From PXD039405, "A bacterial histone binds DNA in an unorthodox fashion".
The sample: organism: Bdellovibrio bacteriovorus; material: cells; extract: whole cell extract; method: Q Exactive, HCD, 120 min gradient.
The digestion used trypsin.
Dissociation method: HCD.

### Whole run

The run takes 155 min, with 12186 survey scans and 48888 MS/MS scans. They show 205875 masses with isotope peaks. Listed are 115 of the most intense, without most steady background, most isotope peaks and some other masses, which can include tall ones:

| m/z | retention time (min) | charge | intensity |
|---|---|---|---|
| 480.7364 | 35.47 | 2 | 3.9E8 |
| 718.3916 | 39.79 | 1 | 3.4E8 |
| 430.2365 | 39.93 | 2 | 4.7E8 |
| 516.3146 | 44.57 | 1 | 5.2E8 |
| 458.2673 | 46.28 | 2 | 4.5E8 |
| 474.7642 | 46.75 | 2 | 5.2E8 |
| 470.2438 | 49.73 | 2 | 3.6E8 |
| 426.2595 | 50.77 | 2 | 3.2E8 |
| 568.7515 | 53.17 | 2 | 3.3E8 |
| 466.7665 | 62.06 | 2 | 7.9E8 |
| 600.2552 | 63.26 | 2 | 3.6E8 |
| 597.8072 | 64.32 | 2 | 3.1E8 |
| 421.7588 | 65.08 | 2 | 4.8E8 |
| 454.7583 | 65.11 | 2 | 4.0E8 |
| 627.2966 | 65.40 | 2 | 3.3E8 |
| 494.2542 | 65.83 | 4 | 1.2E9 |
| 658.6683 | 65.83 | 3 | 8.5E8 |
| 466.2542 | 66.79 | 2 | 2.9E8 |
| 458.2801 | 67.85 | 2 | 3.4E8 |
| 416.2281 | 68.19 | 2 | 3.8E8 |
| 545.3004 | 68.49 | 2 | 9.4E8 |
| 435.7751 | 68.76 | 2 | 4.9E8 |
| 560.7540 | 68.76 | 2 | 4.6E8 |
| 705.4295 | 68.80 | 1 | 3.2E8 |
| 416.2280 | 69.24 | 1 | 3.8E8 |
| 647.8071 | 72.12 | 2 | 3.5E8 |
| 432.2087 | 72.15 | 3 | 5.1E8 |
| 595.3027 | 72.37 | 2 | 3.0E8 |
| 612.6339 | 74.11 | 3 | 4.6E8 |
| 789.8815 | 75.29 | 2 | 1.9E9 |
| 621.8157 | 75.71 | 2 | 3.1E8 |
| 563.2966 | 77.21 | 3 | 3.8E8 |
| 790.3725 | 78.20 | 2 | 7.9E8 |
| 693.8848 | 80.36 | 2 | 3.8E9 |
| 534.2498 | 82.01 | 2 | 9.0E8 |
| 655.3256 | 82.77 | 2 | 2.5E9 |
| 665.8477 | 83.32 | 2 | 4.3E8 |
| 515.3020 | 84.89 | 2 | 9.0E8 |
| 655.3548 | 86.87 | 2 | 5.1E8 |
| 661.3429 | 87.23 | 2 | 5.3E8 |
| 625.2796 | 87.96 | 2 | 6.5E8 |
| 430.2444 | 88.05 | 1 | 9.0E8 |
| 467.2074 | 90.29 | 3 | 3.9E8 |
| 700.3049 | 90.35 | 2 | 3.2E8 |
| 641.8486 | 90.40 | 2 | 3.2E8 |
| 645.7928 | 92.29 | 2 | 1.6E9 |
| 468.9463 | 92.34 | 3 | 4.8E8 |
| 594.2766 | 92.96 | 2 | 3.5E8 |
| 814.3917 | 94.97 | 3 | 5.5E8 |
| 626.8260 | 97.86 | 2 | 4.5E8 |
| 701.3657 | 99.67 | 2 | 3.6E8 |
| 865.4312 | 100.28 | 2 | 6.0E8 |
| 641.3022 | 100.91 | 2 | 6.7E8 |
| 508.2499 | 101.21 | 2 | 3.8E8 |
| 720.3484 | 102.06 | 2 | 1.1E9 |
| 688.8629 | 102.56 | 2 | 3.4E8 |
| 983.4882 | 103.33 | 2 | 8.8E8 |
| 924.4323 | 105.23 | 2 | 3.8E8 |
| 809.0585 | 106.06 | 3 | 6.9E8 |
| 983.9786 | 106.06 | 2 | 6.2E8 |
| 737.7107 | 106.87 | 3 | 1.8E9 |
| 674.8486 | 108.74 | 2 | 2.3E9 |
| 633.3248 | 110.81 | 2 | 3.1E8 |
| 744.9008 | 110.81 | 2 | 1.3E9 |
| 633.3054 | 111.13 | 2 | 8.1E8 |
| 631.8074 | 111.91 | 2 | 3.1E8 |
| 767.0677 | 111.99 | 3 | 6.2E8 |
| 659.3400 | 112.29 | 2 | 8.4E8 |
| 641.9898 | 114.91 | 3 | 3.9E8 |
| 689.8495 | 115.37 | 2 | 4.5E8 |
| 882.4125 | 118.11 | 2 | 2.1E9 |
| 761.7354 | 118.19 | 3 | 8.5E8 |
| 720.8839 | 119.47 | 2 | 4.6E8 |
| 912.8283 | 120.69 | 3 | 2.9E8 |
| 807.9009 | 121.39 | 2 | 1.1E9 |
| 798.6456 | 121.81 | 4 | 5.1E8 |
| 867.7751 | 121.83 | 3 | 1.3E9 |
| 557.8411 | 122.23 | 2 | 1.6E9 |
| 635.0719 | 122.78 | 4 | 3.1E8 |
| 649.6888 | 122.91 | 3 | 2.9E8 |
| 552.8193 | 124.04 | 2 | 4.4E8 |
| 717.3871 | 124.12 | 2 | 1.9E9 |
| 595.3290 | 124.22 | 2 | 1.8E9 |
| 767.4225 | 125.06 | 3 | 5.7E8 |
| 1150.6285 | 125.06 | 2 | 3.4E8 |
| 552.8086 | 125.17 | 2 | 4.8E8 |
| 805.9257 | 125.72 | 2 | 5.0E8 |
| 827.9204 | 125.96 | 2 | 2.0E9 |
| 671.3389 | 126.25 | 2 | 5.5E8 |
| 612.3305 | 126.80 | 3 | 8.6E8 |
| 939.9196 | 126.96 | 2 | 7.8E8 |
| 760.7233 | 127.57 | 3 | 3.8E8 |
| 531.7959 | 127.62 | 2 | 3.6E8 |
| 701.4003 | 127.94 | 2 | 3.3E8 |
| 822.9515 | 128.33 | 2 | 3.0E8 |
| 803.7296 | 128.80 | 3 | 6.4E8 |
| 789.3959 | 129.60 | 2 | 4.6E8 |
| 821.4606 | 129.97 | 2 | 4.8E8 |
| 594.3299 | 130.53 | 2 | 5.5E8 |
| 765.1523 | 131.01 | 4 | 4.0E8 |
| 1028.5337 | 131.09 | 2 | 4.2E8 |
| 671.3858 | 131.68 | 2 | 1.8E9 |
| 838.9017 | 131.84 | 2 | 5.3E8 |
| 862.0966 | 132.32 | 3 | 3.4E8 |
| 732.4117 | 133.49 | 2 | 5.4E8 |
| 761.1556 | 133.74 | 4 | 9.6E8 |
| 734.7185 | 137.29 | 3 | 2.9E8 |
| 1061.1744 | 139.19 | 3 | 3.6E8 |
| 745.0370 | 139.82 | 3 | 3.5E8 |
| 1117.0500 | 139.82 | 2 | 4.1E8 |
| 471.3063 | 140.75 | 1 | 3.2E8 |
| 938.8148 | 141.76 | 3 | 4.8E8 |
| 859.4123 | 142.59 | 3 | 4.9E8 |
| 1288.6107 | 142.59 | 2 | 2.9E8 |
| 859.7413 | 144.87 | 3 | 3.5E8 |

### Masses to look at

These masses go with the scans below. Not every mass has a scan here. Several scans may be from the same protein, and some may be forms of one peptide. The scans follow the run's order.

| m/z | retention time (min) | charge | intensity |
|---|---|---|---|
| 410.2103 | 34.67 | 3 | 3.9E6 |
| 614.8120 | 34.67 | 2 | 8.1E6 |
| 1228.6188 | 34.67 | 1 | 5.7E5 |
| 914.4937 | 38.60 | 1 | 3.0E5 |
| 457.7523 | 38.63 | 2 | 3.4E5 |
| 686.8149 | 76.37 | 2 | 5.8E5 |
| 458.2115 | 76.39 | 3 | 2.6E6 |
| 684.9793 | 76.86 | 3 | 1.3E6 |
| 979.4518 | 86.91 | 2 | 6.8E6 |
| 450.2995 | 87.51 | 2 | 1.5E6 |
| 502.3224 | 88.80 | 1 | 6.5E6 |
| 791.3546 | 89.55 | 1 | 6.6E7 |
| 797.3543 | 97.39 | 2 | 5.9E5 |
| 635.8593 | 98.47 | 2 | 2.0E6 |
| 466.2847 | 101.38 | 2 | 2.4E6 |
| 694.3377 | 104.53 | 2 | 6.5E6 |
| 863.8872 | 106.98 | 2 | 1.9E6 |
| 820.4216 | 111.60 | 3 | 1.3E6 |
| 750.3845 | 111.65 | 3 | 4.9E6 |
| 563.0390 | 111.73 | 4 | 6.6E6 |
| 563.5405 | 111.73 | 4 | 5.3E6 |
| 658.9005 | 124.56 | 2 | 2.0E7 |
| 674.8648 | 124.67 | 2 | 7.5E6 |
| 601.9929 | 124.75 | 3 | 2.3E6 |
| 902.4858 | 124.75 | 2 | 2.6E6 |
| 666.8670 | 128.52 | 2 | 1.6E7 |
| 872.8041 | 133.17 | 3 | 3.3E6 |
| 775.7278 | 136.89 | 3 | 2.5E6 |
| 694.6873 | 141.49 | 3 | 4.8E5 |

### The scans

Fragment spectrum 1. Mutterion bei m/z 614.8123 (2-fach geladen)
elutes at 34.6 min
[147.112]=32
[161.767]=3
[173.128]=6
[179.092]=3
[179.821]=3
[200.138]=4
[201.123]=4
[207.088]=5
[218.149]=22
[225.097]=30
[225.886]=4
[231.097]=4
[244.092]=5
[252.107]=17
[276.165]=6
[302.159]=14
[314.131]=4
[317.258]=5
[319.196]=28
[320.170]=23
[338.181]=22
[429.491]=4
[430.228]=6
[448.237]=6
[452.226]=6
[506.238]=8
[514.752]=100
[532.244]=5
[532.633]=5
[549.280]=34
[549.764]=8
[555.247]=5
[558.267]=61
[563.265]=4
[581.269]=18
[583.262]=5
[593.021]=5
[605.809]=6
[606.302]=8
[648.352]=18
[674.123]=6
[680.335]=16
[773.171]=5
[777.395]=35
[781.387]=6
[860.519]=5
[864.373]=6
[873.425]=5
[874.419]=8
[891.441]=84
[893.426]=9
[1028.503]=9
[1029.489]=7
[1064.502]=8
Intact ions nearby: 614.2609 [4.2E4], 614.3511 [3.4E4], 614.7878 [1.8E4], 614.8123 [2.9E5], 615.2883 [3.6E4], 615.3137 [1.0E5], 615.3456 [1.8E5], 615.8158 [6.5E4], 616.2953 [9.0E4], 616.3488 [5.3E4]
Fragment ions: 147.112 (y1 +K), 218.149 (y2 +A), 319.196 (y3 +T), 448.237 (y4 +E), 549.280 (y5 +T), 648.352 (y6 +V), 777.395 (y7 +E), 891.441 (y8 +N), 1028.503 (y9 +H), 514.752 (y9^2+), 558.267 (y10^2+ +S), 201.123 (b2 +LS), 338.181 (b3 +H), 452.226 (b4 +N), 581.269 (b5 +E), 680.335 (b6 +V), 781.387 (b7 +T), 506.238 (b9^2+ +ET), 200.138 (y2-18), 430.228 (y4-18), 873.425 (y8-18), 874.419 (y8-17), 320.170 (b3-18), 1064.502 (b10-18), 173.128 (a2), 605.809 (precursor-18^2+), 606.302 (precursor-17^2+), 207.088 (SH-18 internal), 225.097 (SH internal), 231.097 (TE internal), 244.092 (NE internal), 252.107 (HN internal)
Best hit: LSHNEVTETAK
Probability: 0.99
Alternative assignments: none in contention
Source protein: Purine nucleoside phosphorylase (pnp, Q6MGR6)

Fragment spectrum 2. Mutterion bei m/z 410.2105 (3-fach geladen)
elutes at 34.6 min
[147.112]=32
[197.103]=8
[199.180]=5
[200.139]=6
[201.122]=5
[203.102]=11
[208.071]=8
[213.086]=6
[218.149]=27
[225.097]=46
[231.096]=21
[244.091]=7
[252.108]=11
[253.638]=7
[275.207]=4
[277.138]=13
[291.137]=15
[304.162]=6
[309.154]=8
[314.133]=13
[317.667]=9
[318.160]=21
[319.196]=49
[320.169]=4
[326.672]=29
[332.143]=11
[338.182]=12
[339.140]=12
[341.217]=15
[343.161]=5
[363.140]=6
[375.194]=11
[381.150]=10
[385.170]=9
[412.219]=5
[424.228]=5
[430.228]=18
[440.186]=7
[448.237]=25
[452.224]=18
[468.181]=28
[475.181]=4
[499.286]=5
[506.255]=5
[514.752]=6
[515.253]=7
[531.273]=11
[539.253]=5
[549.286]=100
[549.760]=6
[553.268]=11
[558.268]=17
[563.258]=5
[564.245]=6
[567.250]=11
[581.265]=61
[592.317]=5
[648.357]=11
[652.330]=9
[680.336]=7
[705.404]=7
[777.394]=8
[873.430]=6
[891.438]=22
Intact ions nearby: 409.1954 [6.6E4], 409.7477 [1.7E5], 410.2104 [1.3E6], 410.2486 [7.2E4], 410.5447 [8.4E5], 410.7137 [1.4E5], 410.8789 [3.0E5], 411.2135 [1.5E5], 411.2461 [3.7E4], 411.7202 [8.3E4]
Same neutral mass as scan 1, in a different charge state and at about the same time. Shared peaks include that scan's y3, y4, y5, y6, y7, y8, y9^2+ and y10^2+.
Fragment ions: 147.112 (y1 +K), 218.149 (y2 +A), 319.196 (y3 +T), 448.237 (y4 +E), 549.286 (y5 +T), 648.357 (y6 +V), 777.394 (y7 +E), 891.438 (y8 +N), 514.752 (y9^2+ +H), 558.268 (y10^2+ +S), 201.122 (b2 +LS), 338.182 (b3 +H), 452.224 (b4 +N), 581.265 (b5 +E), 291.137 (b5^2+), 680.336 (b6 +V), 200.139 (y2-18), 430.228 (y4-18), 531.273 (y5-18), 873.430 (y8-18), 549.760 (y10-17^2+), 320.169 (b3-18), 563.258 (b5-18), 424.228 (a4), 553.268 (a5), 197.103 (SH-28 internal), 203.102 (TE-28 internal), 213.086 (TE-18 internal), 225.097 (SH internal), 231.096 (TE internal), 244.091 (NE internal), 252.108 (HN internal), 314.133 (TET-18 internal), 332.143 (TET internal), 339.140 (SHN internal), 343.161 (NEV internal), 363.140 (HNE-18 internal), 381.150 (HNE internal), 468.181 (SHNE internal), 515.253 (y9^2+ iso1)
Best hit: LSHNEVTETAK
Probability: 0.99
Alternative assignments: none in contention
Source protein: Purine nucleoside phosphorylase (pnp, Q6MGR6)

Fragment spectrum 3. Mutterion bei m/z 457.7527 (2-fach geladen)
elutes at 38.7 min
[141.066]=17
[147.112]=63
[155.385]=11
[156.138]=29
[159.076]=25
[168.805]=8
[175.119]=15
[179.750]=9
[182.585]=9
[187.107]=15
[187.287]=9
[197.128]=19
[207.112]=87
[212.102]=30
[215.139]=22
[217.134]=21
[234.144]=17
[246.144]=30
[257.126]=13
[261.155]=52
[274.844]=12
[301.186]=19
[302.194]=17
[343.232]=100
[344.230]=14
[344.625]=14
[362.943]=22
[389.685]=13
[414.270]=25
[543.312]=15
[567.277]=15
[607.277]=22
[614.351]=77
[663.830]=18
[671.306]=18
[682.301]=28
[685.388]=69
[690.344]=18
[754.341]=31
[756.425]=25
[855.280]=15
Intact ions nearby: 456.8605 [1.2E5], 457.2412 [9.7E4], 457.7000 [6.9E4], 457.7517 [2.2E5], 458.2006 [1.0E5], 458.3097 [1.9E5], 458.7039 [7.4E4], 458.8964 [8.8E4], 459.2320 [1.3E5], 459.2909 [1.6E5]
Fragment ions: 147.112 (y1 +K), 343.232 (y3 +PV), 414.270 (y4 +A), 543.312 (y5 +E), 614.351 (y6 +A), 685.388 (y7 +A), 756.425 (y8 +A), 159.076 (b2 +AS), 141.066 (b2-18), 212.102 (b3-18), 197.128 (PV internal)
Best hit: ASAAAEAPVK
Probability: 0.99
Alternative assignments: none in contention
Source protein: Methyl accepting chemotaxis protein (tsr, Q6MMZ8)

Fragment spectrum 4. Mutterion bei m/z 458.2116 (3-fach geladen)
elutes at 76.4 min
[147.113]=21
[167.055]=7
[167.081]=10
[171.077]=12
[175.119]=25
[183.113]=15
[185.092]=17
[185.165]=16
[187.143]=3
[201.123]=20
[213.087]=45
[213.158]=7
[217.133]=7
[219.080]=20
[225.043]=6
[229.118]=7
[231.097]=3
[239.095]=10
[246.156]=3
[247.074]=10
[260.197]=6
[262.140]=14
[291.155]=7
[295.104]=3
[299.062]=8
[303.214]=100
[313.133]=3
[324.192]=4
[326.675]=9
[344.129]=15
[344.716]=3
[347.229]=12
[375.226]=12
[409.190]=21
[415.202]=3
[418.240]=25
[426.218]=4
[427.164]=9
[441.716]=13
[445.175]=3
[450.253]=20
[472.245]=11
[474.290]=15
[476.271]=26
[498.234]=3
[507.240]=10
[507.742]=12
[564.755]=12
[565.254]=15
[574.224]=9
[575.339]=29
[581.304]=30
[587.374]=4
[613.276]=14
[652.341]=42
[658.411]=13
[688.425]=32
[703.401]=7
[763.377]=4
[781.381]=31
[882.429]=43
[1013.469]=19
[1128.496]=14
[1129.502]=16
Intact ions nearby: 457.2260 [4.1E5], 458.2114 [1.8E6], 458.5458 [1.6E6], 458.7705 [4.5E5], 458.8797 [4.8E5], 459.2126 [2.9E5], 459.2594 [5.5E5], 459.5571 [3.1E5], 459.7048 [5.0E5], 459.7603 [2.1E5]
Fragment ions: 175.119 (y1 +R), 303.214 (y2 +K), 418.240 (y3 +D), 581.304 (y4 +Y), 291.155 (y4^2+), 652.341 (y5 +A), 326.675 (y5^2+), 781.381 (y6 +E), 882.429 (y7 +T), 441.716 (y7^2+), 1013.469 (y8 +M), 507.240 (y8^2+), 1128.496 (y9 +D), 564.755 (y9^2+), 613.276 (y10^2+ +P), 409.190 (y10^3+), 763.377 (y6-18), 498.234 (y8-18^2+), 217.133 (a2), 185.092 (PD-28 internal), 213.087 (PD internal), 219.080 (DM-28 internal), 231.097 (TE internal), 247.074 (DM internal), 344.129 (PDM internal), 445.175 (PDMT internal), 507.742 (y8^2+ iso1), 565.254 (y9^2+ iso1), 1129.502 (y9 iso1)
Best hit: FPDMTEAYDKR
Probability: 0.99
Alternative assignments: none in contention
Source protein: Purine nucleoside phosphorylase (pnp, Q6MGR6)

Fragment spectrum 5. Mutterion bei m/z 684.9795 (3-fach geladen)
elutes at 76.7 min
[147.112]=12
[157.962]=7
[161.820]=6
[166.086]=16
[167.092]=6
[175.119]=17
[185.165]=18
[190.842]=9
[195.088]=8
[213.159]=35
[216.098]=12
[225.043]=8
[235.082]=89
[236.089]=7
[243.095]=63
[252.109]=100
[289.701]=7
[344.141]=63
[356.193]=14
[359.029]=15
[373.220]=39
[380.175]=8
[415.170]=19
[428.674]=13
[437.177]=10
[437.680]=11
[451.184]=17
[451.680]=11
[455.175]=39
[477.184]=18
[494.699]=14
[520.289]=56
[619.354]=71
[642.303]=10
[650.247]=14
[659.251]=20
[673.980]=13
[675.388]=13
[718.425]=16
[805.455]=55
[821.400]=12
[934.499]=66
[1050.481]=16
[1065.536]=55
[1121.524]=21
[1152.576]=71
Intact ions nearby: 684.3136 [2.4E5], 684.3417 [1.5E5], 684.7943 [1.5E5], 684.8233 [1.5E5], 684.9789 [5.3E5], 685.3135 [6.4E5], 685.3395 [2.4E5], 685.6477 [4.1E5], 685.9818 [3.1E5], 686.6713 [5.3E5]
Fragment ions: 175.119 (y1 +R), 373.220 (y3 +PT), 520.289 (y4 +F), 619.354 (y5 +V), 718.425 (y6 +V), 805.455 (y7 +S), 934.499 (y8 +E), 1065.536 (y9 +M), 1152.576 (y10 +S), 252.109 (b2 +NH), 415.170 (b3 +Y), 451.184 (b7^2+), 494.699 (b8^2+ +S), 356.193 (y3-17), 235.082 (b2-17), 659.251 (b11-18^2+), 167.092 (GH-28 internal), 195.088 (GH internal)
Best hit: NHYYEGHSMESVVFPTR
Probability: 0.99
Alternative assignments: none in contention
Source protein: Purine nucleoside phosphorylase (pnp, Q6MGR6)

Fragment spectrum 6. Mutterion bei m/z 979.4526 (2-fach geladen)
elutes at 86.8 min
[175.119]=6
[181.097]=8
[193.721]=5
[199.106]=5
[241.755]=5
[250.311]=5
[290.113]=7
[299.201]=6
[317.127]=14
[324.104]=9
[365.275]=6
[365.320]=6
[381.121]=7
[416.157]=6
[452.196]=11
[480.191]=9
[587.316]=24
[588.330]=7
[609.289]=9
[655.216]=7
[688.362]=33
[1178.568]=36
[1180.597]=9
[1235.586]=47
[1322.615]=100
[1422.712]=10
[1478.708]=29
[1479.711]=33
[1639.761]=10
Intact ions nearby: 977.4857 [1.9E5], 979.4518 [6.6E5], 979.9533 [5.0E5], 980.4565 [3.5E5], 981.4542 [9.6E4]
Fragment ions: 175.119 (y1 +R), 587.316 (y5), 688.362 (y6 +T), 1178.568 (y10), 1235.586 (y11 +G), 1322.615 (y12 +S), 1478.708 (y14 +GV), 480.191 (b4), 609.289 (y11-18^2+), 452.196 (a4), 181.097 (PT-18 internal), 199.106 (PT internal), 317.127 (C(cam)GV internal), 324.104 (YC(cam) internal), 381.121 (YC(cam)G internal), 1479.711 (y14 iso1)
Best hit: GVYC(cam)GVSGPTYETPSEVR
Probability: 0.90
Alternative assignments: none in contention
Source protein: Purine nucleoside phosphorylase (pnp, Q6MGR6)

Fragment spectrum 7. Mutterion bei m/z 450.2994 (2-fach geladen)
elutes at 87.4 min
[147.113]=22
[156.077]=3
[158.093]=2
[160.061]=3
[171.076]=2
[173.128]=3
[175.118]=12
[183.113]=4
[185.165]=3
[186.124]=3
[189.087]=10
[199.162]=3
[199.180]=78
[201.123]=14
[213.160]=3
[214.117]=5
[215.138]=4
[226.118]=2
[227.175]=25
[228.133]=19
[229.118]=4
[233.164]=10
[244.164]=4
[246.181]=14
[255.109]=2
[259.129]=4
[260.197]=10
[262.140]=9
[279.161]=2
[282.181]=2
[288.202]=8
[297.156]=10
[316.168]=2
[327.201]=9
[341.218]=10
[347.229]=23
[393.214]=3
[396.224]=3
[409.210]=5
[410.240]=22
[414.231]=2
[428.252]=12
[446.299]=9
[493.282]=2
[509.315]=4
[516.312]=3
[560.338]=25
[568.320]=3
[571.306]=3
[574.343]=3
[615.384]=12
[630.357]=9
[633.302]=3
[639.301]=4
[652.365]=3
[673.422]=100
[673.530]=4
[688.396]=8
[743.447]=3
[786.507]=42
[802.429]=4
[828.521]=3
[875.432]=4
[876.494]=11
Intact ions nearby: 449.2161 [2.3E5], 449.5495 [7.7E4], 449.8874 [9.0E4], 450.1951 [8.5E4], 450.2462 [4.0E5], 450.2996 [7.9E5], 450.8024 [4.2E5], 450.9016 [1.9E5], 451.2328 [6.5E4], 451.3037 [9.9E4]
Fragment ions: 147.113 (y1 +K), 246.181 (y2 +V), 347.229 (y3 +T), 446.299 (y4 +V), 560.338 (y5 +N), 673.422 (y6 +L), 786.507 (y7 +L), 227.175 (b2 +IL), 215.138 (y4-17^2+), 199.180 (a2), 173.128 (VT-28 internal), 183.113 (VT-18 internal), 186.124 (NV-28 internal), 201.123 (VT internal), 214.117 (NV internal), 228.133 (LN internal), 327.201 (LNV internal), 341.218 (LLN internal), 414.231 (NVTV internal), 428.252 (LNVT internal)
Best hit: ILLNVTVK
Probability: 0.99
Alternative assignments: none in contention
Source protein: Lipoprotein (Bd1463, Q6MN03)

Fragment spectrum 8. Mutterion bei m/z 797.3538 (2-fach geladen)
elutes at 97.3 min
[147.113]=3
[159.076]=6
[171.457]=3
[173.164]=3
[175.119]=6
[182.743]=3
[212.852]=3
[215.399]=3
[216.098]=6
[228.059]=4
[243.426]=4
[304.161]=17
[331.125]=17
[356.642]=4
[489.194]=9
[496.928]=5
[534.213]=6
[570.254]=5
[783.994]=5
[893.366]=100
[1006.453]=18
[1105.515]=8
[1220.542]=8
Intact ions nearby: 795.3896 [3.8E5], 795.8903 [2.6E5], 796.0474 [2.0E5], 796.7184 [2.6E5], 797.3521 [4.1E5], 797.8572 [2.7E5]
Fragment ions: 175.119 (y1 +R), 304.161 (y2 +E), 534.213 (y4 +DD), 893.366 (y7 +PFD), 1006.453 (y8 +I), 1105.515 (y9 +V), 1220.542 (y10 +D), 159.076 (b2 +SA), 489.194 (b5 +SQD), 570.254 (b6-18), 216.098 (SQ internal), 331.125 (SQD internal)
Best hit: SASQDVIPFDDDER
Probability: 0.99
Alternative assignments: none in contention
Source protein: Methyl accepting chemotaxis protein (tsr, Q6MMZ8)

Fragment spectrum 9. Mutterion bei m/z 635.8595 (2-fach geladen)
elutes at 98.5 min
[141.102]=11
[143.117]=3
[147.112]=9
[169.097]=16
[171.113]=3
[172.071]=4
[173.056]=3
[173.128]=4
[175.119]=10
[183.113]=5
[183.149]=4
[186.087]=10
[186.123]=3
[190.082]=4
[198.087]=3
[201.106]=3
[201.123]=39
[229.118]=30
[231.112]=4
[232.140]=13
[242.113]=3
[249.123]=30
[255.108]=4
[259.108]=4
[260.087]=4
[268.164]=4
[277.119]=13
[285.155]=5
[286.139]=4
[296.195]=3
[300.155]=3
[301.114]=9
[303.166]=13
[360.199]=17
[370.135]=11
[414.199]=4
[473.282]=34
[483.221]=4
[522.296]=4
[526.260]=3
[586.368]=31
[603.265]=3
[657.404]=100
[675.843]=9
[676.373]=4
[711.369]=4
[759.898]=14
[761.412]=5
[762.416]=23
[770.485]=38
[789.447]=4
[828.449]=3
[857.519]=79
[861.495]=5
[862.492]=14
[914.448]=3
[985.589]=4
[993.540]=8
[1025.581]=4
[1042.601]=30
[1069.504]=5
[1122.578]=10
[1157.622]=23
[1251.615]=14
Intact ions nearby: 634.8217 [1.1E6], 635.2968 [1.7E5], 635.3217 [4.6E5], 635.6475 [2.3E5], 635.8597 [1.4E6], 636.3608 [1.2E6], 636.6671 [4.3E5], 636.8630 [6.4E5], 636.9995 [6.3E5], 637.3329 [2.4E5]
Fragment ions: 175.119 (y1 +R), 232.140 (y2 +G), 360.199 (y3 +Q), 473.282 (y4 +L), 586.368 (y5 +I), 657.404 (y6 +A), 770.485 (y7 +I), 857.519 (y8 +S), 1042.601 (y10 +GQ), 1157.622 (y11 +N(deam)), 229.118 (b2 +IN(deam)), 286.139 (b3 +G), 414.199 (b4 +Q), 1025.581 (y10-17), 483.221 (b5-18), 201.123 (a2), 173.056 (N(deam)G internal), 186.087 (GQ internal), 301.114 (N(deam)GQ internal)
Best hit: IN(deam)GQSIAILQGR
Probability: 0.99
Alternative assignments: none in contention
Source protein: Purine nucleoside phosphorylase (pnp, Q6MGR6)

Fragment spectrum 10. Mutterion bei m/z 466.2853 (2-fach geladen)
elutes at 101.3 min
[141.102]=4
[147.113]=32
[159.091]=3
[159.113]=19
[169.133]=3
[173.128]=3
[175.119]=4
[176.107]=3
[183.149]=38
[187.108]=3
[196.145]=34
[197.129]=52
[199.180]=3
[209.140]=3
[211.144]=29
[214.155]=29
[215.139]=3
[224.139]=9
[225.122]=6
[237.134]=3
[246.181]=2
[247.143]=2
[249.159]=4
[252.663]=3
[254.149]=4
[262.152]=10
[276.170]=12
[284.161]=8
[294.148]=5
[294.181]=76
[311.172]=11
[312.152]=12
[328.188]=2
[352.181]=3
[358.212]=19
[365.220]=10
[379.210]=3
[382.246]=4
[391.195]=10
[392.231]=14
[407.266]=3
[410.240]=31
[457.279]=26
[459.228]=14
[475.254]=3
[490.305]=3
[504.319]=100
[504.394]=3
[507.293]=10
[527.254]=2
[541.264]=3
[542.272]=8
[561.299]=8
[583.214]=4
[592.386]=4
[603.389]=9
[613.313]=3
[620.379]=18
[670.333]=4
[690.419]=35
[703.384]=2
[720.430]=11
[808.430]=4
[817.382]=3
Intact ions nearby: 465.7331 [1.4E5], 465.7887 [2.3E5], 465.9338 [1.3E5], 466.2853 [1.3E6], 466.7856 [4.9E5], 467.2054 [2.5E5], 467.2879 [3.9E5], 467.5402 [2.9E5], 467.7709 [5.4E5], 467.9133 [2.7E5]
Fragment ions: 147.113 (y1 +K), 294.181 (y2 +F), 407.266 (y3 +I), 504.319 (y4 +P), 252.663 (y4^2+), 603.389 (y5 +V), 690.419 (y6 +S), 276.170 (y2-18), 224.139 (b2-18), 225.122 (b2-17), 311.172 (b3-18), 312.152 (b3-17), 410.240 (b4-18), 507.293 (b5-18), 620.379 (b6-18), 214.155 (a2), 457.279 (precursor-18^2+), 159.113 (SV-28 internal), 169.133 (VP-28 internal), 183.149 (PI-28 internal), 187.108 (SV internal), 197.129 (VP internal), 211.144 (PI internal), 284.161 (SVP internal), 358.212 (PIF internal)
Best hit: QISVPIFK
Probability: 0.99
Alternative assignments: none in contention
Source protein: Lipoprotein (Bd1463, Q6MN03)

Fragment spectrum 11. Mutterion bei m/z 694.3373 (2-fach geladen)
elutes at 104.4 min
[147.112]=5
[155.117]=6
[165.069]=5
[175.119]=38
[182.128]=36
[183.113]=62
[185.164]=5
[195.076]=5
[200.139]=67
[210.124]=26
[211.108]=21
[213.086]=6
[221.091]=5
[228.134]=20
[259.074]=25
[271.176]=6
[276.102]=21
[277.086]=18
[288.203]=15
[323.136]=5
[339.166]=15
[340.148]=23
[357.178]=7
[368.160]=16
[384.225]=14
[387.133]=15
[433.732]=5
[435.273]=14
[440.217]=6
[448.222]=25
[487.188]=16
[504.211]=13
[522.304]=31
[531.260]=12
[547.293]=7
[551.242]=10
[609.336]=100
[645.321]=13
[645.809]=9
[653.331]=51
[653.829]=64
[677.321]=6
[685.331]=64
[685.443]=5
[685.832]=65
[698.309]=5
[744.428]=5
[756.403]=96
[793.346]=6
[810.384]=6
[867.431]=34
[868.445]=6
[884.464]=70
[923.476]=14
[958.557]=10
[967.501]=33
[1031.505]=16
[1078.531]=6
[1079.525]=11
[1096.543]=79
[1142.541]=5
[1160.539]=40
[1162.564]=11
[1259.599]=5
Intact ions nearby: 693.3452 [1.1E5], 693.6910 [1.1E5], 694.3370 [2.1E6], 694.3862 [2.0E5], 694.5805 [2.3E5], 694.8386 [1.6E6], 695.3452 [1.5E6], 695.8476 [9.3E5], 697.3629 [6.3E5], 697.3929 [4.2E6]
Fragment ions: 175.119 (y1 +R), 288.203 (y2 +L), 435.273 (y3 +F), 522.304 (y4 +S), 609.336 (y5 +S), 756.403 (y6 +F), 884.464 (y7 +Q), 1031.505 (y8 +M(ox)), 1160.539 (y9 +E), 1259.599 (y10 +V), 228.134 (b2 +QV), 357.178 (b3 +E), 504.211 (b4 +M(ox)), 271.176 (y2-17), 867.431 (y7-17), 433.732 (y7-18^2+), 967.501 (y8-64), 1096.543 (y9-64), 1142.541 (y9-18), 210.124 (b2-18), 211.108 (b2-17), 339.166 (b3-18), 340.148 (b3-17), 440.217 (b4-64), 487.188 (b4-17), 200.139 (a2), 685.331 (precursor-18^2+), 259.074 (EM(ox)-18 internal), 276.102 (M(ox)Q internal), 277.086 (EM(ox) internal), 685.832 (precursor-18^2+ iso1)
Best hit: QVEM(ox)QFSSFLR
Probability: 0.99
Alternative assignments: none in contention
Source protein: Purine nucleoside phosphorylase (pnp, Q6MGR6)

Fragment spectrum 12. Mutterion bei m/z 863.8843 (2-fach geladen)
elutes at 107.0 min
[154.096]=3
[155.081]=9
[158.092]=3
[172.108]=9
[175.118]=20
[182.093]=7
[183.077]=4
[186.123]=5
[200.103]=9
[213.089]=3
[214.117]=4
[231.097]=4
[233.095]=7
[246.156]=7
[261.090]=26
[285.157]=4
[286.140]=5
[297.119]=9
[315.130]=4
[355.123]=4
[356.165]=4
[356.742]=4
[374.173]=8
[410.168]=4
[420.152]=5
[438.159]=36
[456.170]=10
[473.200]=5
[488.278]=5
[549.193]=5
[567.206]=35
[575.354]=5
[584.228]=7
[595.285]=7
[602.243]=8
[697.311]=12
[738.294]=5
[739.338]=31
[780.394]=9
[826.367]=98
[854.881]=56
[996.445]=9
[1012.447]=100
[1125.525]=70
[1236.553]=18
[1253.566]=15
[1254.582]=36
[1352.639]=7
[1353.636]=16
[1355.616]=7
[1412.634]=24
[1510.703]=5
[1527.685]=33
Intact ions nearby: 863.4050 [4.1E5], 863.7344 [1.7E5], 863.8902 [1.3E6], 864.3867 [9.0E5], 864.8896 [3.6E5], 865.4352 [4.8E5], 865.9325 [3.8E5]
Fragment ions: 175.118 (y1 +R), 595.285 (y5), 739.338 (y7 +GS), 826.367 (y8 +S), 1012.447 (y9 +W), 1125.525 (y10 +L), 1254.582 (y11 +E), 1355.616 (y12 +T), 1412.634 (y13 +G), 1527.685 (y14 +D), 200.103 (b2 +QA), 315.130 (b3 +D), 473.200 (b5 +GT), 602.243 (b6 +E), 158.092 (y1-17), 1236.553 (y11-18), 182.093 (b2-18), 183.077 (b2-17), 297.119 (b3-18), 355.123 (b4-17), 456.170 (b5-17), 584.228 (b6-18), 697.311 (b7-18), 172.108 (a2), 854.881 (precursor-18^2+), 213.089 (TE-18 internal), 231.097 (TE internal)
Best hit: QADGTELWSGSFSGER
Probability: 0.99
Alternative assignments: none in contention
Source protein: Lipoprotein (Bd1463, Q6MN03)
Apparently also in the isolation window: EMLVQETDYELEAR (2+), giving 246.156 (y2), 261.090 (b2), 374.173 (b3), 780.394 (y6), 1253.566 (y10), 1352.639 (y11)

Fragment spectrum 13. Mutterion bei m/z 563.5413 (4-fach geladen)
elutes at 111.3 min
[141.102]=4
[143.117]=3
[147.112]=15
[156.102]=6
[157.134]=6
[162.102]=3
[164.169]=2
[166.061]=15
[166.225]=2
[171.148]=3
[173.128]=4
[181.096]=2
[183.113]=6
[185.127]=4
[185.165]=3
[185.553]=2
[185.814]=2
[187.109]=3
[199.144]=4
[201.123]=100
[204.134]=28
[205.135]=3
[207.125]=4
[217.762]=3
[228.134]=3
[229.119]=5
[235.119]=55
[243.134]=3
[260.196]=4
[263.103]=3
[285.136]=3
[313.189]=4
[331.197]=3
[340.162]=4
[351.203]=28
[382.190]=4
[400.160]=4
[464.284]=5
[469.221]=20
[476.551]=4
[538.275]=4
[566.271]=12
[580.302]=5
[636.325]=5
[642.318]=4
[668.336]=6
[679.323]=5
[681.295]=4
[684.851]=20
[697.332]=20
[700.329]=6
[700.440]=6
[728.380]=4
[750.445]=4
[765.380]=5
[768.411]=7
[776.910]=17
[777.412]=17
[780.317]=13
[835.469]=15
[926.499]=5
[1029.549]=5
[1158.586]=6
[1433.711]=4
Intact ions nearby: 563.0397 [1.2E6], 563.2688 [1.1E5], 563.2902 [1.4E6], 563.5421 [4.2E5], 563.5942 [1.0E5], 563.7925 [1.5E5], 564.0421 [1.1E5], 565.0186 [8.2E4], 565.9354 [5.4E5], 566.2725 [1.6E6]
Fragment ions: 147.112 (y1 +K), 204.134 (y2 +G), 351.203 (y3 +F), 464.284 (y4 +I), 835.469 (y8), 1029.549 (y10 +GH), 1158.586 (y11 +E), 728.380 (y14^2+ +PTV), 776.910 (y15^2+ +P), 229.119 (b2 +DI), 697.332 (b6), 187.109 (y2-17), 679.323 (b6-18), 340.162 (b6-18^2+), 201.123 (a2), 207.125 (PH-28 internal), 228.134 (NL internal), 235.119 (PH internal), 285.136 (HF internal), 382.190 (PHF internal), 469.221 (PHFS internal), 566.271 (PHFSP internal), 205.135 (y2 iso1), 777.412 (y15^2+ iso1)
Best hit: DIPHFSPPTVEGHSGNLIFGK isolated at M+2
Probability: 0.99
Alternative assignments: none in contention
Source protein: Purine nucleoside phosphorylase (pnp, Q6MGR6)

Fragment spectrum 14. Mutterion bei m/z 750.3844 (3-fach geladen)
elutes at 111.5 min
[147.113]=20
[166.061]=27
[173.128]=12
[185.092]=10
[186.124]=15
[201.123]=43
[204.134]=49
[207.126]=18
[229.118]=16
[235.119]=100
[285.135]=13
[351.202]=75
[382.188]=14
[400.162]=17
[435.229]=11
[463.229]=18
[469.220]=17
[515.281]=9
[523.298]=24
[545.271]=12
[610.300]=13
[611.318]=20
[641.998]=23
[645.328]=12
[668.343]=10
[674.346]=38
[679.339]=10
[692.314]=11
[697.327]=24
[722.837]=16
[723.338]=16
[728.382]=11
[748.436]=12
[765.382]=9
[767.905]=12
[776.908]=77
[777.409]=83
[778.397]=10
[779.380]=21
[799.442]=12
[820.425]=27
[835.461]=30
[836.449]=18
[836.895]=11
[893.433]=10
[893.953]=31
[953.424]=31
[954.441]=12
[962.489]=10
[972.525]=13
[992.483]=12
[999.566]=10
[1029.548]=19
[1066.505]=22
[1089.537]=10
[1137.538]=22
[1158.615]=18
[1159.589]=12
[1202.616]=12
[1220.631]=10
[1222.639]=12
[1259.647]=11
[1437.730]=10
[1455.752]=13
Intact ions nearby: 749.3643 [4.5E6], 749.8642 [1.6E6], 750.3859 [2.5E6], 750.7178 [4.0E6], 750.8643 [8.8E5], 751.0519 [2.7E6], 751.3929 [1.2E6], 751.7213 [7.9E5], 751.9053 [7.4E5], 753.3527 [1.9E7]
Fragment ions: 147.113 (y1 +K), 204.134 (y2 +G), 351.202 (y3 +F), 748.436 (y7), 835.461 (y8 +S), 972.525 (y9 +H), 1029.548 (y10 +G), 515.281 (y10^2+), 1455.752 (y14), 728.382 (y14^2+), 776.908 (y15^2+ +P), 820.425 (y16^2+ +S), 893.953 (y17^2+ +F), 962.489 (y18^2+ +H), 641.998 (y18^3+), 674.346 (y19^3+ +P), 229.118 (b2 +DI), 463.229 (b4 +PH), 610.300 (b5 +F), 697.327 (b6 +S), 992.483 (b9 +PPT), 836.895 (b16^2+), 893.433 (b17^2+ +L), 186.124 (y2-18), 767.905 (y15-18^2+), 201.123 (a2), 185.092 (SP internal), 207.126 (PH-28 internal), 235.119 (PH internal), 285.135 (HF internal), 382.188 (PHF internal), 469.220 (PHFS internal), 777.409 (y15^2+ iso1)
Best hit: DIPHFSPPTVEGHSGNLIFGK
Probability: 0.99
Alternative assignments: none in contention
Source protein: Purine nucleoside phosphorylase (pnp, Q6MGR6)

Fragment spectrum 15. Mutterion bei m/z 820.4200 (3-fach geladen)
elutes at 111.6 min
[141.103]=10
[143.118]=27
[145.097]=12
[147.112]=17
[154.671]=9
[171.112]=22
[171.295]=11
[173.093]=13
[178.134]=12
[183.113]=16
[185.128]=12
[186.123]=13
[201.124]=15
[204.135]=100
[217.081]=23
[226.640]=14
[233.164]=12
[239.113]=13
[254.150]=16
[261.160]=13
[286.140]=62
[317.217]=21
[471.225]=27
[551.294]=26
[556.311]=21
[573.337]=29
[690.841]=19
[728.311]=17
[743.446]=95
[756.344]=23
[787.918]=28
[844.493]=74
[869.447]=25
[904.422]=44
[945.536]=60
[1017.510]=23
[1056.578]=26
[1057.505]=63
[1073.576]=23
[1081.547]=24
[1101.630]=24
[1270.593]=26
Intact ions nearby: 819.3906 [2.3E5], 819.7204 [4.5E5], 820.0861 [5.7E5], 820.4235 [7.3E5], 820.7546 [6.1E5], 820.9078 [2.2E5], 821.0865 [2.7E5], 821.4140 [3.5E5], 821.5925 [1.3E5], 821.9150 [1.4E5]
Fragment ions: 147.112 (y1 +K), 204.135 (y2 +G), 317.217 (y3 +I), 573.337 (y5 +QQ), 743.446 (y7 +GI), 844.493 (y8 +T), 945.536 (y9 +T), 1073.576 (y10 +Q), 171.112 (b2 +VA), 286.140 (b3 +D), 756.344 (b7), 869.447 (b8 +I), 186.123 (y2-18), 556.311 (y5-17), 1056.578 (y10-17), 143.118 (a2), 185.128 (IA internal), 217.081 (SE internal)
Best hit: VADLNNEIAAASSEQTTGIQQIGK isolated at M+1
Probability: 0.99
Alternative assignments: none in contention
Source protein: Methyl accepting chemotaxis protein (tsr, Q6MMZ8)

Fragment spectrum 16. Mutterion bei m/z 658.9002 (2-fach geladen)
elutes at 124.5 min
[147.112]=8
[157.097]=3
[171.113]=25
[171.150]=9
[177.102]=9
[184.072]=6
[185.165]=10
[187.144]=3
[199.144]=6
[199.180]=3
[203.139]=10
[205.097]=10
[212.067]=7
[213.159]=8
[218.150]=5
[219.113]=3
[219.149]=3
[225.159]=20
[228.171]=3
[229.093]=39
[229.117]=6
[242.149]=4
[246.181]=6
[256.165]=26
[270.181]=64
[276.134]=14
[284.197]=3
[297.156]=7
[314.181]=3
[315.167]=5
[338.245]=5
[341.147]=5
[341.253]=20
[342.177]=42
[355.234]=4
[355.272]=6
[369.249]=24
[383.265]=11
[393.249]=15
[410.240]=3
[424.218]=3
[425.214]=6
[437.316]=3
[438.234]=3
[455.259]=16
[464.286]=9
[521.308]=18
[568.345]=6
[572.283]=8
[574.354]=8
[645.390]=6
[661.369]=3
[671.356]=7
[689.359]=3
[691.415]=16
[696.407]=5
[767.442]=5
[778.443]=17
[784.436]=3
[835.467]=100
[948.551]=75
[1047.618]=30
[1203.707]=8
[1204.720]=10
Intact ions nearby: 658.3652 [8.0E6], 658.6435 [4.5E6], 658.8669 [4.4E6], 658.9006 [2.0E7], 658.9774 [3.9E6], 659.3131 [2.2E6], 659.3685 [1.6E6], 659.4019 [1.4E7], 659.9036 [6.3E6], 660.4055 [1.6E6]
Fragment ions: 147.112 (y1 +K), 246.181 (y2 +V), 393.249 (y3 +F), 464.286 (y4 +A), 521.308 (y5 +G), 691.415 (y7 +GL), 778.443 (y8 +S), 835.467 (y9 +G), 948.551 (y10 +L), 1047.618 (y11 +V), 1203.707 (y13 +GV), 171.113 (b2 +IG), 270.181 (b3 +V), 369.249 (b4 +V), 228.171 (y2-18), 341.253 (a4), 157.097 (GV internal), 171.150 (VV-28 internal), 185.165 (VL-28 internal), 199.144 (VV internal), 213.159 (VL internal), 219.113 (AF internal), 242.149 (LGA internal), 256.165 (GVV internal), 276.134 (GAF internal), 315.167 (LGSG internal), 1204.720 (y13 iso1)
Best hit: IGVVLGSGLGAFVK
Probability: 0.99
Alternative assignments: none in contention
Source protein: Purine nucleoside phosphorylase (pnp, Q6MGR6)

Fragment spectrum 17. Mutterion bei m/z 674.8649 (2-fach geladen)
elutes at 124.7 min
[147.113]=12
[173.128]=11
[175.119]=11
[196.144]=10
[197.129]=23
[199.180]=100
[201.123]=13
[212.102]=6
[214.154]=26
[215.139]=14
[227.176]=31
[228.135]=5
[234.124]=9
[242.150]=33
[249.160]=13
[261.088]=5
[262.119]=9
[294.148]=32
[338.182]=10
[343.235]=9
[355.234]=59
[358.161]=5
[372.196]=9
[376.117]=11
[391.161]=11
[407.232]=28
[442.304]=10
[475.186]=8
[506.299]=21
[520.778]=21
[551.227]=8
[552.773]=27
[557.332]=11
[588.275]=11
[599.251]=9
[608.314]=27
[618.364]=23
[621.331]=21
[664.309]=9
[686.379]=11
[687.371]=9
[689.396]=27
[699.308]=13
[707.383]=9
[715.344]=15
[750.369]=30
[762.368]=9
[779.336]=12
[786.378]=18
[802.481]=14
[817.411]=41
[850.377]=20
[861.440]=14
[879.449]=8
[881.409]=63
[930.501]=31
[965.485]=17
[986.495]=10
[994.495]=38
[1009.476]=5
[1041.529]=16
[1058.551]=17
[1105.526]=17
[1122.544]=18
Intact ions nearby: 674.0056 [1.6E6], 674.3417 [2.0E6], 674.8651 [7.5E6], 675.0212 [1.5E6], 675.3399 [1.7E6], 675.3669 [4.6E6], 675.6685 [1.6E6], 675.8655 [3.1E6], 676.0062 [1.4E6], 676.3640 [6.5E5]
Fragment ions: 147.113 (y1 +K), 294.148 (y2 +M(ox)), 407.232 (y3 +L), 506.299 (y4 +V), 621.331 (y5 +D), 750.369 (y6 +E), 881.409 (y7 +M), 994.495 (y8 +I), 1122.544 (y9 +Q), 227.176 (b2 +LI), 355.234 (b3 +Q), 343.235 (y3-64), 442.304 (y4-64), 557.332 (y5-64), 817.411 (y7-64), 930.501 (y8-64), 1058.551 (y9-64), 1105.526 (y9-17), 552.773 (y9-18^2+), 199.180 (a2), 214.154 (IQ-28 internal), 242.150 (IQ internal), 261.088 (ME internal), 376.117 (MED internal), 475.186 (MEDV internal)
Best hit: LIQIMEDVLM(ox)K
Probability: 0.99
Alternative assignments: none in contention
Source protein: Purine nucleoside phosphorylase (pnp, Q6MGR6)

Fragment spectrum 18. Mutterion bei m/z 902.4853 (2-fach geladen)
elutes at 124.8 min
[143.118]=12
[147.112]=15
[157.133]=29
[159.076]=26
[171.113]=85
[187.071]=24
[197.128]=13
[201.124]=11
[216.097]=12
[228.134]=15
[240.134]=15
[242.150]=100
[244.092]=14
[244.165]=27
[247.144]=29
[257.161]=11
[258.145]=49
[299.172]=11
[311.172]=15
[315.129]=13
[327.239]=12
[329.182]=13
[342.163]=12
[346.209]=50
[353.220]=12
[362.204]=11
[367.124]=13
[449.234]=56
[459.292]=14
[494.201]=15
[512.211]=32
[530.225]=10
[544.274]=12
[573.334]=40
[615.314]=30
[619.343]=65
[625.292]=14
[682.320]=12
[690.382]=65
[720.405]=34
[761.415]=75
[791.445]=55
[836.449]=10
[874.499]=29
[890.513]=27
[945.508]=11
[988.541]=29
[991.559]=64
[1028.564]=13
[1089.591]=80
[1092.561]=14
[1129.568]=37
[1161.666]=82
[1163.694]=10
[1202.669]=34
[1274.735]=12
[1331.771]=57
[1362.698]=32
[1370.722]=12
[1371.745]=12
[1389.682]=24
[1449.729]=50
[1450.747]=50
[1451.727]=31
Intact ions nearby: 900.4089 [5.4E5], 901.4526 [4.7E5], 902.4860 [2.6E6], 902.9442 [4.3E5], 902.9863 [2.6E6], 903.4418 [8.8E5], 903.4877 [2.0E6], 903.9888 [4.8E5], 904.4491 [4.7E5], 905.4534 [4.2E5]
Fragment ions: 147.112 (y1 +K), 362.204 (y3 +SQ), 449.234 (y4 +S), 619.343 (y6 +GI), 690.382 (y7 +A), 761.415 (y8 +A), 874.499 (y9 +L), 988.541 (y10 +N), 1089.591 (y11 +T), 1202.669 (y12 +I), 1362.698 (y13 +C(cam)), 1449.729 (y14 +S), 171.113 (b2 +VA), 242.150 (b3 +A), 257.161 (y2-18), 258.145 (y2-17), 143.118 (a2), 201.124 (LS internal), 216.097 (TN internal), 228.134 (NL internal), 299.172 (NLA internal), 311.172 (ITN-18 internal), 329.182 (ITN internal)
Best hit: VAALSC(cam)ITNLAAGISSQK
Probability: 0.99
Alternative assignments: none in contention
Source protein: Purine nucleoside phosphorylase (pnp, Q6MGR6)

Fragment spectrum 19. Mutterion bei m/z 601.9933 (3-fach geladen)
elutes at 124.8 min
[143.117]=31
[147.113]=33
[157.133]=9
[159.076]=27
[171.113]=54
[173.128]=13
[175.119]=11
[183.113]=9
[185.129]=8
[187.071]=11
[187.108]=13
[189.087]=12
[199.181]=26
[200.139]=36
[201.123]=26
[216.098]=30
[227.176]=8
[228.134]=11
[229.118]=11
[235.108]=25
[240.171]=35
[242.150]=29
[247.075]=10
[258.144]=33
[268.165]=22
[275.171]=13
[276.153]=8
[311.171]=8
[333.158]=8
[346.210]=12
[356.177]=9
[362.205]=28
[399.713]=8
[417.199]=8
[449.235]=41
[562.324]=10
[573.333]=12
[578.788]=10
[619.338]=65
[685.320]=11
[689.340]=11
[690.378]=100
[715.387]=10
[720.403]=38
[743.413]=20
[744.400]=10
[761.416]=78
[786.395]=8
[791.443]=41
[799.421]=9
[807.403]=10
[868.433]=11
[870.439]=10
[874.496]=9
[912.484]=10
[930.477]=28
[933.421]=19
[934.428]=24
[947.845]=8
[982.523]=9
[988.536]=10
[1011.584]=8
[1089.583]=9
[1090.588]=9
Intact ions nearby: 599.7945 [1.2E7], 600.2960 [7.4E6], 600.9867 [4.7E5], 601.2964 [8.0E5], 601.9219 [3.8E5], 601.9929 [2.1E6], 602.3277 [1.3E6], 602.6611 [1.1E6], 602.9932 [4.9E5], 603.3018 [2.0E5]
Same neutral mass as scan 18, in a different charge state and at about the same time. Recurring here: that scan's y3, y4, y6, y7, y8, y9, y10 and y11.
Fragment ions: 147.113 (y1 +K), 275.171 (y2 +Q), 362.205 (y3 +S), 449.235 (y4 +S), 562.324 (y5 +I), 619.338 (y6 +G), 690.378 (y7 +A), 761.416 (y8 +A), 874.496 (y9 +L), 988.536 (y10 +N), 1089.583 (y11 +T), 171.113 (b2 +VA), 242.150 (b3 +A), 715.387 (b7), 930.477 (b9 +TN), 258.144 (y2-17), 743.413 (y8-18), 744.400 (y8-17), 143.117 (a2), 157.133 (AL-28 internal), 173.128 (LS-28 internal), 183.113 (LS-18 internal), 185.129 (AL internal), 200.139 (NL-28 internal), 201.123 (LS internal), 216.098 (TN internal), 228.134 (NL internal), 1090.588 (y11 iso1)
Best hit: VAALSC(cam)ITNLAAGISSQK
Probability: 0.99
Alternative assignments: none in contention
Source protein: Purine nucleoside phosphorylase (pnp, Q6MGR6)

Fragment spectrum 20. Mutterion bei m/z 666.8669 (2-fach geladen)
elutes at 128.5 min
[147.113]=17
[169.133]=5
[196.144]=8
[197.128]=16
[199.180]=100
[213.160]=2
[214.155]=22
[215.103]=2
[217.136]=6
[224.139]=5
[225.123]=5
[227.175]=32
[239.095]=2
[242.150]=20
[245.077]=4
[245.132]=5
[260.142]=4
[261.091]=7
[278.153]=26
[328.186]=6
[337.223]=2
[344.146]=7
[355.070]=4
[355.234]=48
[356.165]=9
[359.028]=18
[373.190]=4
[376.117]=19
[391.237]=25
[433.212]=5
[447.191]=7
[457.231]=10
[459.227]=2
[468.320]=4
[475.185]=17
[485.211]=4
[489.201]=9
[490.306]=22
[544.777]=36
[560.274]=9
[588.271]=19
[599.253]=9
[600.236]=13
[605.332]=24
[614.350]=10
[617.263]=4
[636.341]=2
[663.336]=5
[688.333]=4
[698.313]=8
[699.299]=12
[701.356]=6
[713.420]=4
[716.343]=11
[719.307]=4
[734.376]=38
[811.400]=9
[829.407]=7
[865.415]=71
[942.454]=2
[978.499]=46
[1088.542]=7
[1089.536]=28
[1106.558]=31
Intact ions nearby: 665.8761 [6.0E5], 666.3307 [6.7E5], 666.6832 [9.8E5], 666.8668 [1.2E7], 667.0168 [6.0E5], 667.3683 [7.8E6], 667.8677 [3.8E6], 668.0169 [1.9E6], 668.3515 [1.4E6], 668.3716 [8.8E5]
Compared with scan 17, the neutral mass is about 16.00 Da lighter. The peaks in common include scan 17's b2, b3 and y1. Moved by the same mass: scan 17's y2 to 278.153, y3 to 391.237, y4 to 490.306, y5 to 605.332, y6 to 734.376.
Fragment ions: 147.113 (y1 +K), 278.153 (y2 +M), 391.237 (y3 +L), 490.306 (y4 +V), 605.332 (y5 +D), 734.376 (y6 +E), 865.415 (y7 +M), 433.212 (y7^2+), 978.499 (y8 +I), 1106.558 (y9 +Q), 227.175 (b2 +LI), 355.234 (b3 +Q), 468.320 (b4 +I), 260.142 (y2-18), 1088.542 (y9-18), 1089.536 (y9-17), 544.777 (y9-18^2+), 337.223 (b3-18), 199.180 (a2), 213.160 (VL internal), 214.155 (IQ-28 internal), 215.103 (DV internal), 217.136 (IM-28 internal), 242.150 (IQ internal), 245.077 (ED internal), 245.132 (IM internal), 261.091 (ME internal), 328.186 (DVL internal), 344.146 (EDV internal), 373.190 (QIM internal), 376.117 (MED internal), 457.231 (EDVL internal), 459.227 (DVLM internal), 475.185 (MEDV internal), 489.201 (IMED internal)
Best hit: LIQIMEDVLMK
Probability: 0.99
Alternative assignments: none in contention
Source protein: Purine nucleoside phosphorylase (pnp, Q6MGR6)

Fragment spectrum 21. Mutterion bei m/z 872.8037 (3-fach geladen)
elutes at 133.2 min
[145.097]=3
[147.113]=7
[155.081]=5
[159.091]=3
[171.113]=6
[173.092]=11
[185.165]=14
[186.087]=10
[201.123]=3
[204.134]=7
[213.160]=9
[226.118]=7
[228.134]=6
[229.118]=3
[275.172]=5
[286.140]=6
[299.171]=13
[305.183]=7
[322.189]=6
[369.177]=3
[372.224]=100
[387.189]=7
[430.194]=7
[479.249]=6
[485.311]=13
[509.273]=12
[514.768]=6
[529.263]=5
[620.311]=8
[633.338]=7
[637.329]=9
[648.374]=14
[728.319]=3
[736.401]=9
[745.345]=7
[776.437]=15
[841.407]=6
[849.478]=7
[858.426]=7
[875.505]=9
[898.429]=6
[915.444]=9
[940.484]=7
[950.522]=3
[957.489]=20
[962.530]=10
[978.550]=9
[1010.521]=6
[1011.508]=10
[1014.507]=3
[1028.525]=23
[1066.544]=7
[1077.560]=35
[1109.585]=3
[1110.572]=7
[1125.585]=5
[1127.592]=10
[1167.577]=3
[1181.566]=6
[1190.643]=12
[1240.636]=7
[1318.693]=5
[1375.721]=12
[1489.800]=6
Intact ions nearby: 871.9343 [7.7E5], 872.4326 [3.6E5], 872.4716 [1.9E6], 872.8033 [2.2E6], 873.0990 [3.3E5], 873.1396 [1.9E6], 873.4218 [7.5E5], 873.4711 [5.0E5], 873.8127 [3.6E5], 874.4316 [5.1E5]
Fragment ions: 147.113 (y1 +K), 275.172 (y3 +GA), 372.224 (y4 +P), 485.311 (y5 +L), 648.374 (y6 +Y), 776.437 (y7 +Q), 875.505 (y8 +V), 962.530 (y9 +S), 1077.560 (y10 +D), 1190.643 (y11 +I), 1318.693 (y12 +Q), 1375.721 (y13 +G), 213.160 (b2 +IV), 529.263 (b5 +DNS), 858.426 (b8 +LSE), 957.489 (b9 +V), 1028.525 (b10 +A), 1127.592 (b11 +V), 201.123 (y2-17), 736.401 (y14-17^2+), 1010.521 (b10-18), 1011.508 (b10-17), 1109.585 (b11-18), 1110.572 (b11-17), 185.165 (a2), 155.081 (PG internal), 171.113 (VA internal), 186.087 (GQ internal), 226.118 (PGA internal), 228.134 (VQ internal), 229.118 (EV internal), 299.171 (IGQ internal), 387.189 (SEVA internal), 430.194 (DNSL internal)
Best hit: IVDNSLSEVAVIGQIDSVQYLPGAK isolated at M+1
Probability: 0.99
Alternative assignments: none in contention
Source protein: Lipoprotein (Bd1463, Q6MN03)

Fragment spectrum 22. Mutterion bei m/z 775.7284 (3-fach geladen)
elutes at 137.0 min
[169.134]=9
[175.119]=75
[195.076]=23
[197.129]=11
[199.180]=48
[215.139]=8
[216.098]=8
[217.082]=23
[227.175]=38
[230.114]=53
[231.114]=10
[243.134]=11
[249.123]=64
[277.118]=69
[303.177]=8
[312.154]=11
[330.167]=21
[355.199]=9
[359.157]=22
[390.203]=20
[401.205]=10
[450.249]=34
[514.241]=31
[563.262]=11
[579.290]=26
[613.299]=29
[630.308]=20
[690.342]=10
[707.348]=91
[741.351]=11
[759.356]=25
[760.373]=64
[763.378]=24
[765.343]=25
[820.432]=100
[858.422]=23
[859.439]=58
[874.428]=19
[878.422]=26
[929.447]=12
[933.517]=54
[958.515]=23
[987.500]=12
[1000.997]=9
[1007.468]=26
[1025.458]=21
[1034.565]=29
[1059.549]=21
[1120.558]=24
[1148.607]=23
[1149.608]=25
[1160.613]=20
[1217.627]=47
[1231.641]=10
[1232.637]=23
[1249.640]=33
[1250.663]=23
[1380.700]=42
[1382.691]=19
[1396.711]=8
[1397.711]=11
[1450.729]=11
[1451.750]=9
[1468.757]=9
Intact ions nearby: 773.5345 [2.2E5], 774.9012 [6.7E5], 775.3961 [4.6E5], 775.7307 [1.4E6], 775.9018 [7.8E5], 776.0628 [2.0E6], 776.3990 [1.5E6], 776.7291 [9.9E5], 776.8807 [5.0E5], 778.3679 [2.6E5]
Fragment ions: 175.119 (y1 +R), 303.177 (y2 +Q), 450.249 (y3 +F), 579.290 (y4 +E), 707.348 (y5 +Q), 820.432 (y6 +I), 933.517 (y7 +L), 1034.565 (y8 +T), 1148.607 (y9 +N), 230.114 (b2 +TQ), 359.157 (b3 +E), 630.308 (b6 +TGI), 759.356 (b7 +E), 858.422 (b8 +V), 1231.641 (y10-18), 1232.637 (y10-17), 1450.729 (y12-17), 197.129 (TL-18 internal), 199.180 (LI-28 internal), 215.139 (TL internal), 216.098 (TN internal), 227.175 (LI internal), 231.114 (FT-18 internal), 243.134 (IE internal), 249.123 (FT internal), 277.118 (EF internal), 401.205 (ETGI internal), 1149.608 (y9 iso1)
Best hit: TQETGIEVAFTNTLIQEFQR
Probability: 0.99
Alternative assignments: none in contention
Source protein: Lipoprotein (Bd1463, Q6MN03)

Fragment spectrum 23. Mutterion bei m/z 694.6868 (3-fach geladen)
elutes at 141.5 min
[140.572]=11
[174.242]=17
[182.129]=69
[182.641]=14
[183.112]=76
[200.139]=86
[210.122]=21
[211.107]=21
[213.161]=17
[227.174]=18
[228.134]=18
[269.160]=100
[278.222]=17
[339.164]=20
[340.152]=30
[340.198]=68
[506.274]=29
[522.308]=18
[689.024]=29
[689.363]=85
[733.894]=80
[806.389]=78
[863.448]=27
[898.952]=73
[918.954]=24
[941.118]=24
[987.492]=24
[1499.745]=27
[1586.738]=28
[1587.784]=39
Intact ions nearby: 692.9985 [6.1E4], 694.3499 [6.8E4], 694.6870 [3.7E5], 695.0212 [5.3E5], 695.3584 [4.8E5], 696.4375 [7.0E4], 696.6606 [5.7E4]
Fragment ions: 269.160 (y2 +HI), 340.198 (y3 +A), 733.894 (y12^2+), 863.448 (y14^2+ +MQ), 228.134 (b2 +QV), 918.954 (y15-18^2+), 210.122 (b2-18), 211.107 (b2-17), 339.164 (b3-18), 340.152 (b3-17), 806.389 (b13-18^2+), 200.139 (a2)
Best hit: QVEMQFSSFLREFIAHI
Probability: 0.90
Alternative assignments: none in contention
Source protein: Purine nucleoside phosphorylase (pnp, Q6MGR6)

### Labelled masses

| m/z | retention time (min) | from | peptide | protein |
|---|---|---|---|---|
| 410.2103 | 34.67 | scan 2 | LSHNEVTETAK | pnp |
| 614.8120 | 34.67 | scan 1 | LSHNEVTETAK | pnp |
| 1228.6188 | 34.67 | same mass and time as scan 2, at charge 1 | LSHNEVTETAK | pnp |
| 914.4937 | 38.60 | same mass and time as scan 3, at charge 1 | ASAAAEAPVK | tsr |
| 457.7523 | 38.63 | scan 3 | ASAAAEAPVK | tsr |
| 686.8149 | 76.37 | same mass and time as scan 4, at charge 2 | FPDMTEAYDKR | pnp |
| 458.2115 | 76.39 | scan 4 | FPDMTEAYDKR | pnp |
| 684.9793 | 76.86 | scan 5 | NHYYEGHSMESVVFPTR | pnp |
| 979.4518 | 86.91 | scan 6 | GVYC(cam)GVSGPTYETPSEVR | pnp |
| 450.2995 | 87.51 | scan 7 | ILLNVTVK | Lipoprotein (Q6MN03) |
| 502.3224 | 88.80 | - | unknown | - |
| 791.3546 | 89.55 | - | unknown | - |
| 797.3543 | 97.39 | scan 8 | SASQDVIPFDDDER | tsr |
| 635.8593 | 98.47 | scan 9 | IN(deam)GQSIAILQGR | pnp |
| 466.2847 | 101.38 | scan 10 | QISVPIFK | Lipoprotein (Q6MN03) |
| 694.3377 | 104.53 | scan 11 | QVEM(ox)QFSSFLR | pnp |
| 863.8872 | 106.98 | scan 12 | QADGTELWSGSFSGER | Lipoprotein (Q6MN03) |
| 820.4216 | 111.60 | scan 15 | VADLNNEIAAASSEQTTGIQQIGK isolated at M+1 | tsr |
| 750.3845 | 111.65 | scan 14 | DIPHFSPPTVEGHSGNLIFGK | pnp |
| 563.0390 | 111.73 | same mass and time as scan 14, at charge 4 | DIPHFSPPTVEGHSGNLIFGK | pnp |
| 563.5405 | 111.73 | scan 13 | DIPHFSPPTVEGHSGNLIFGK isolated at M+2 | pnp |
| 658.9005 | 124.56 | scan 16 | IGVVLGSGLGAFVK | pnp |
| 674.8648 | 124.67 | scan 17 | LIQIMEDVLM(ox)K | pnp |
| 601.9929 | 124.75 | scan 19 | VAALSC(cam)ITNLAAGISSQK | pnp |
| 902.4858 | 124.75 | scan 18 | VAALSC(cam)ITNLAAGISSQK | pnp |
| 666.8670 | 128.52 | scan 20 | LIQIMEDVLMK | pnp |
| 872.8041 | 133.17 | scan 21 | IVDNSLSEVAVIGQIDSVQYLPGAK isolated at M+1 | Lipoprotein (Q6MN03) |
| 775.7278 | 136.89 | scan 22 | TQETGIEVAFTNTLIQEFQR | Lipoprotein (Q6MN03) |
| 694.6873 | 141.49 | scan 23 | QVEMQFSSFLREFIAHI | pnp |

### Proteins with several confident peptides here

- Scans 1, 2, 4, 5, 6, 9, 11, 13, 14, 16, 17, 18, 19, 20 and 23: 11 peptides of Purine nucleoside phosphorylase (pnp, Q6MGR6). These scans cover residues 32-45, 57-106, 161-182, 190-207 and 235-280 of its 280 residues.
- Scans 3, 8 and 15: 3 peptides of Methyl accepting chemotaxis protein (tsr, Q6MMZ8). These scans cover residues 425-448, 501-510 and 537-550 of its 559 residues.
- Scans 7, 10, 12, 21 and 22: 5 peptides of Lipoprotein (Bd1463, Q6MN03). These scans cover residues 60-67, 70-89, 95-119, 142-149 and 153-168 of its 215 residues.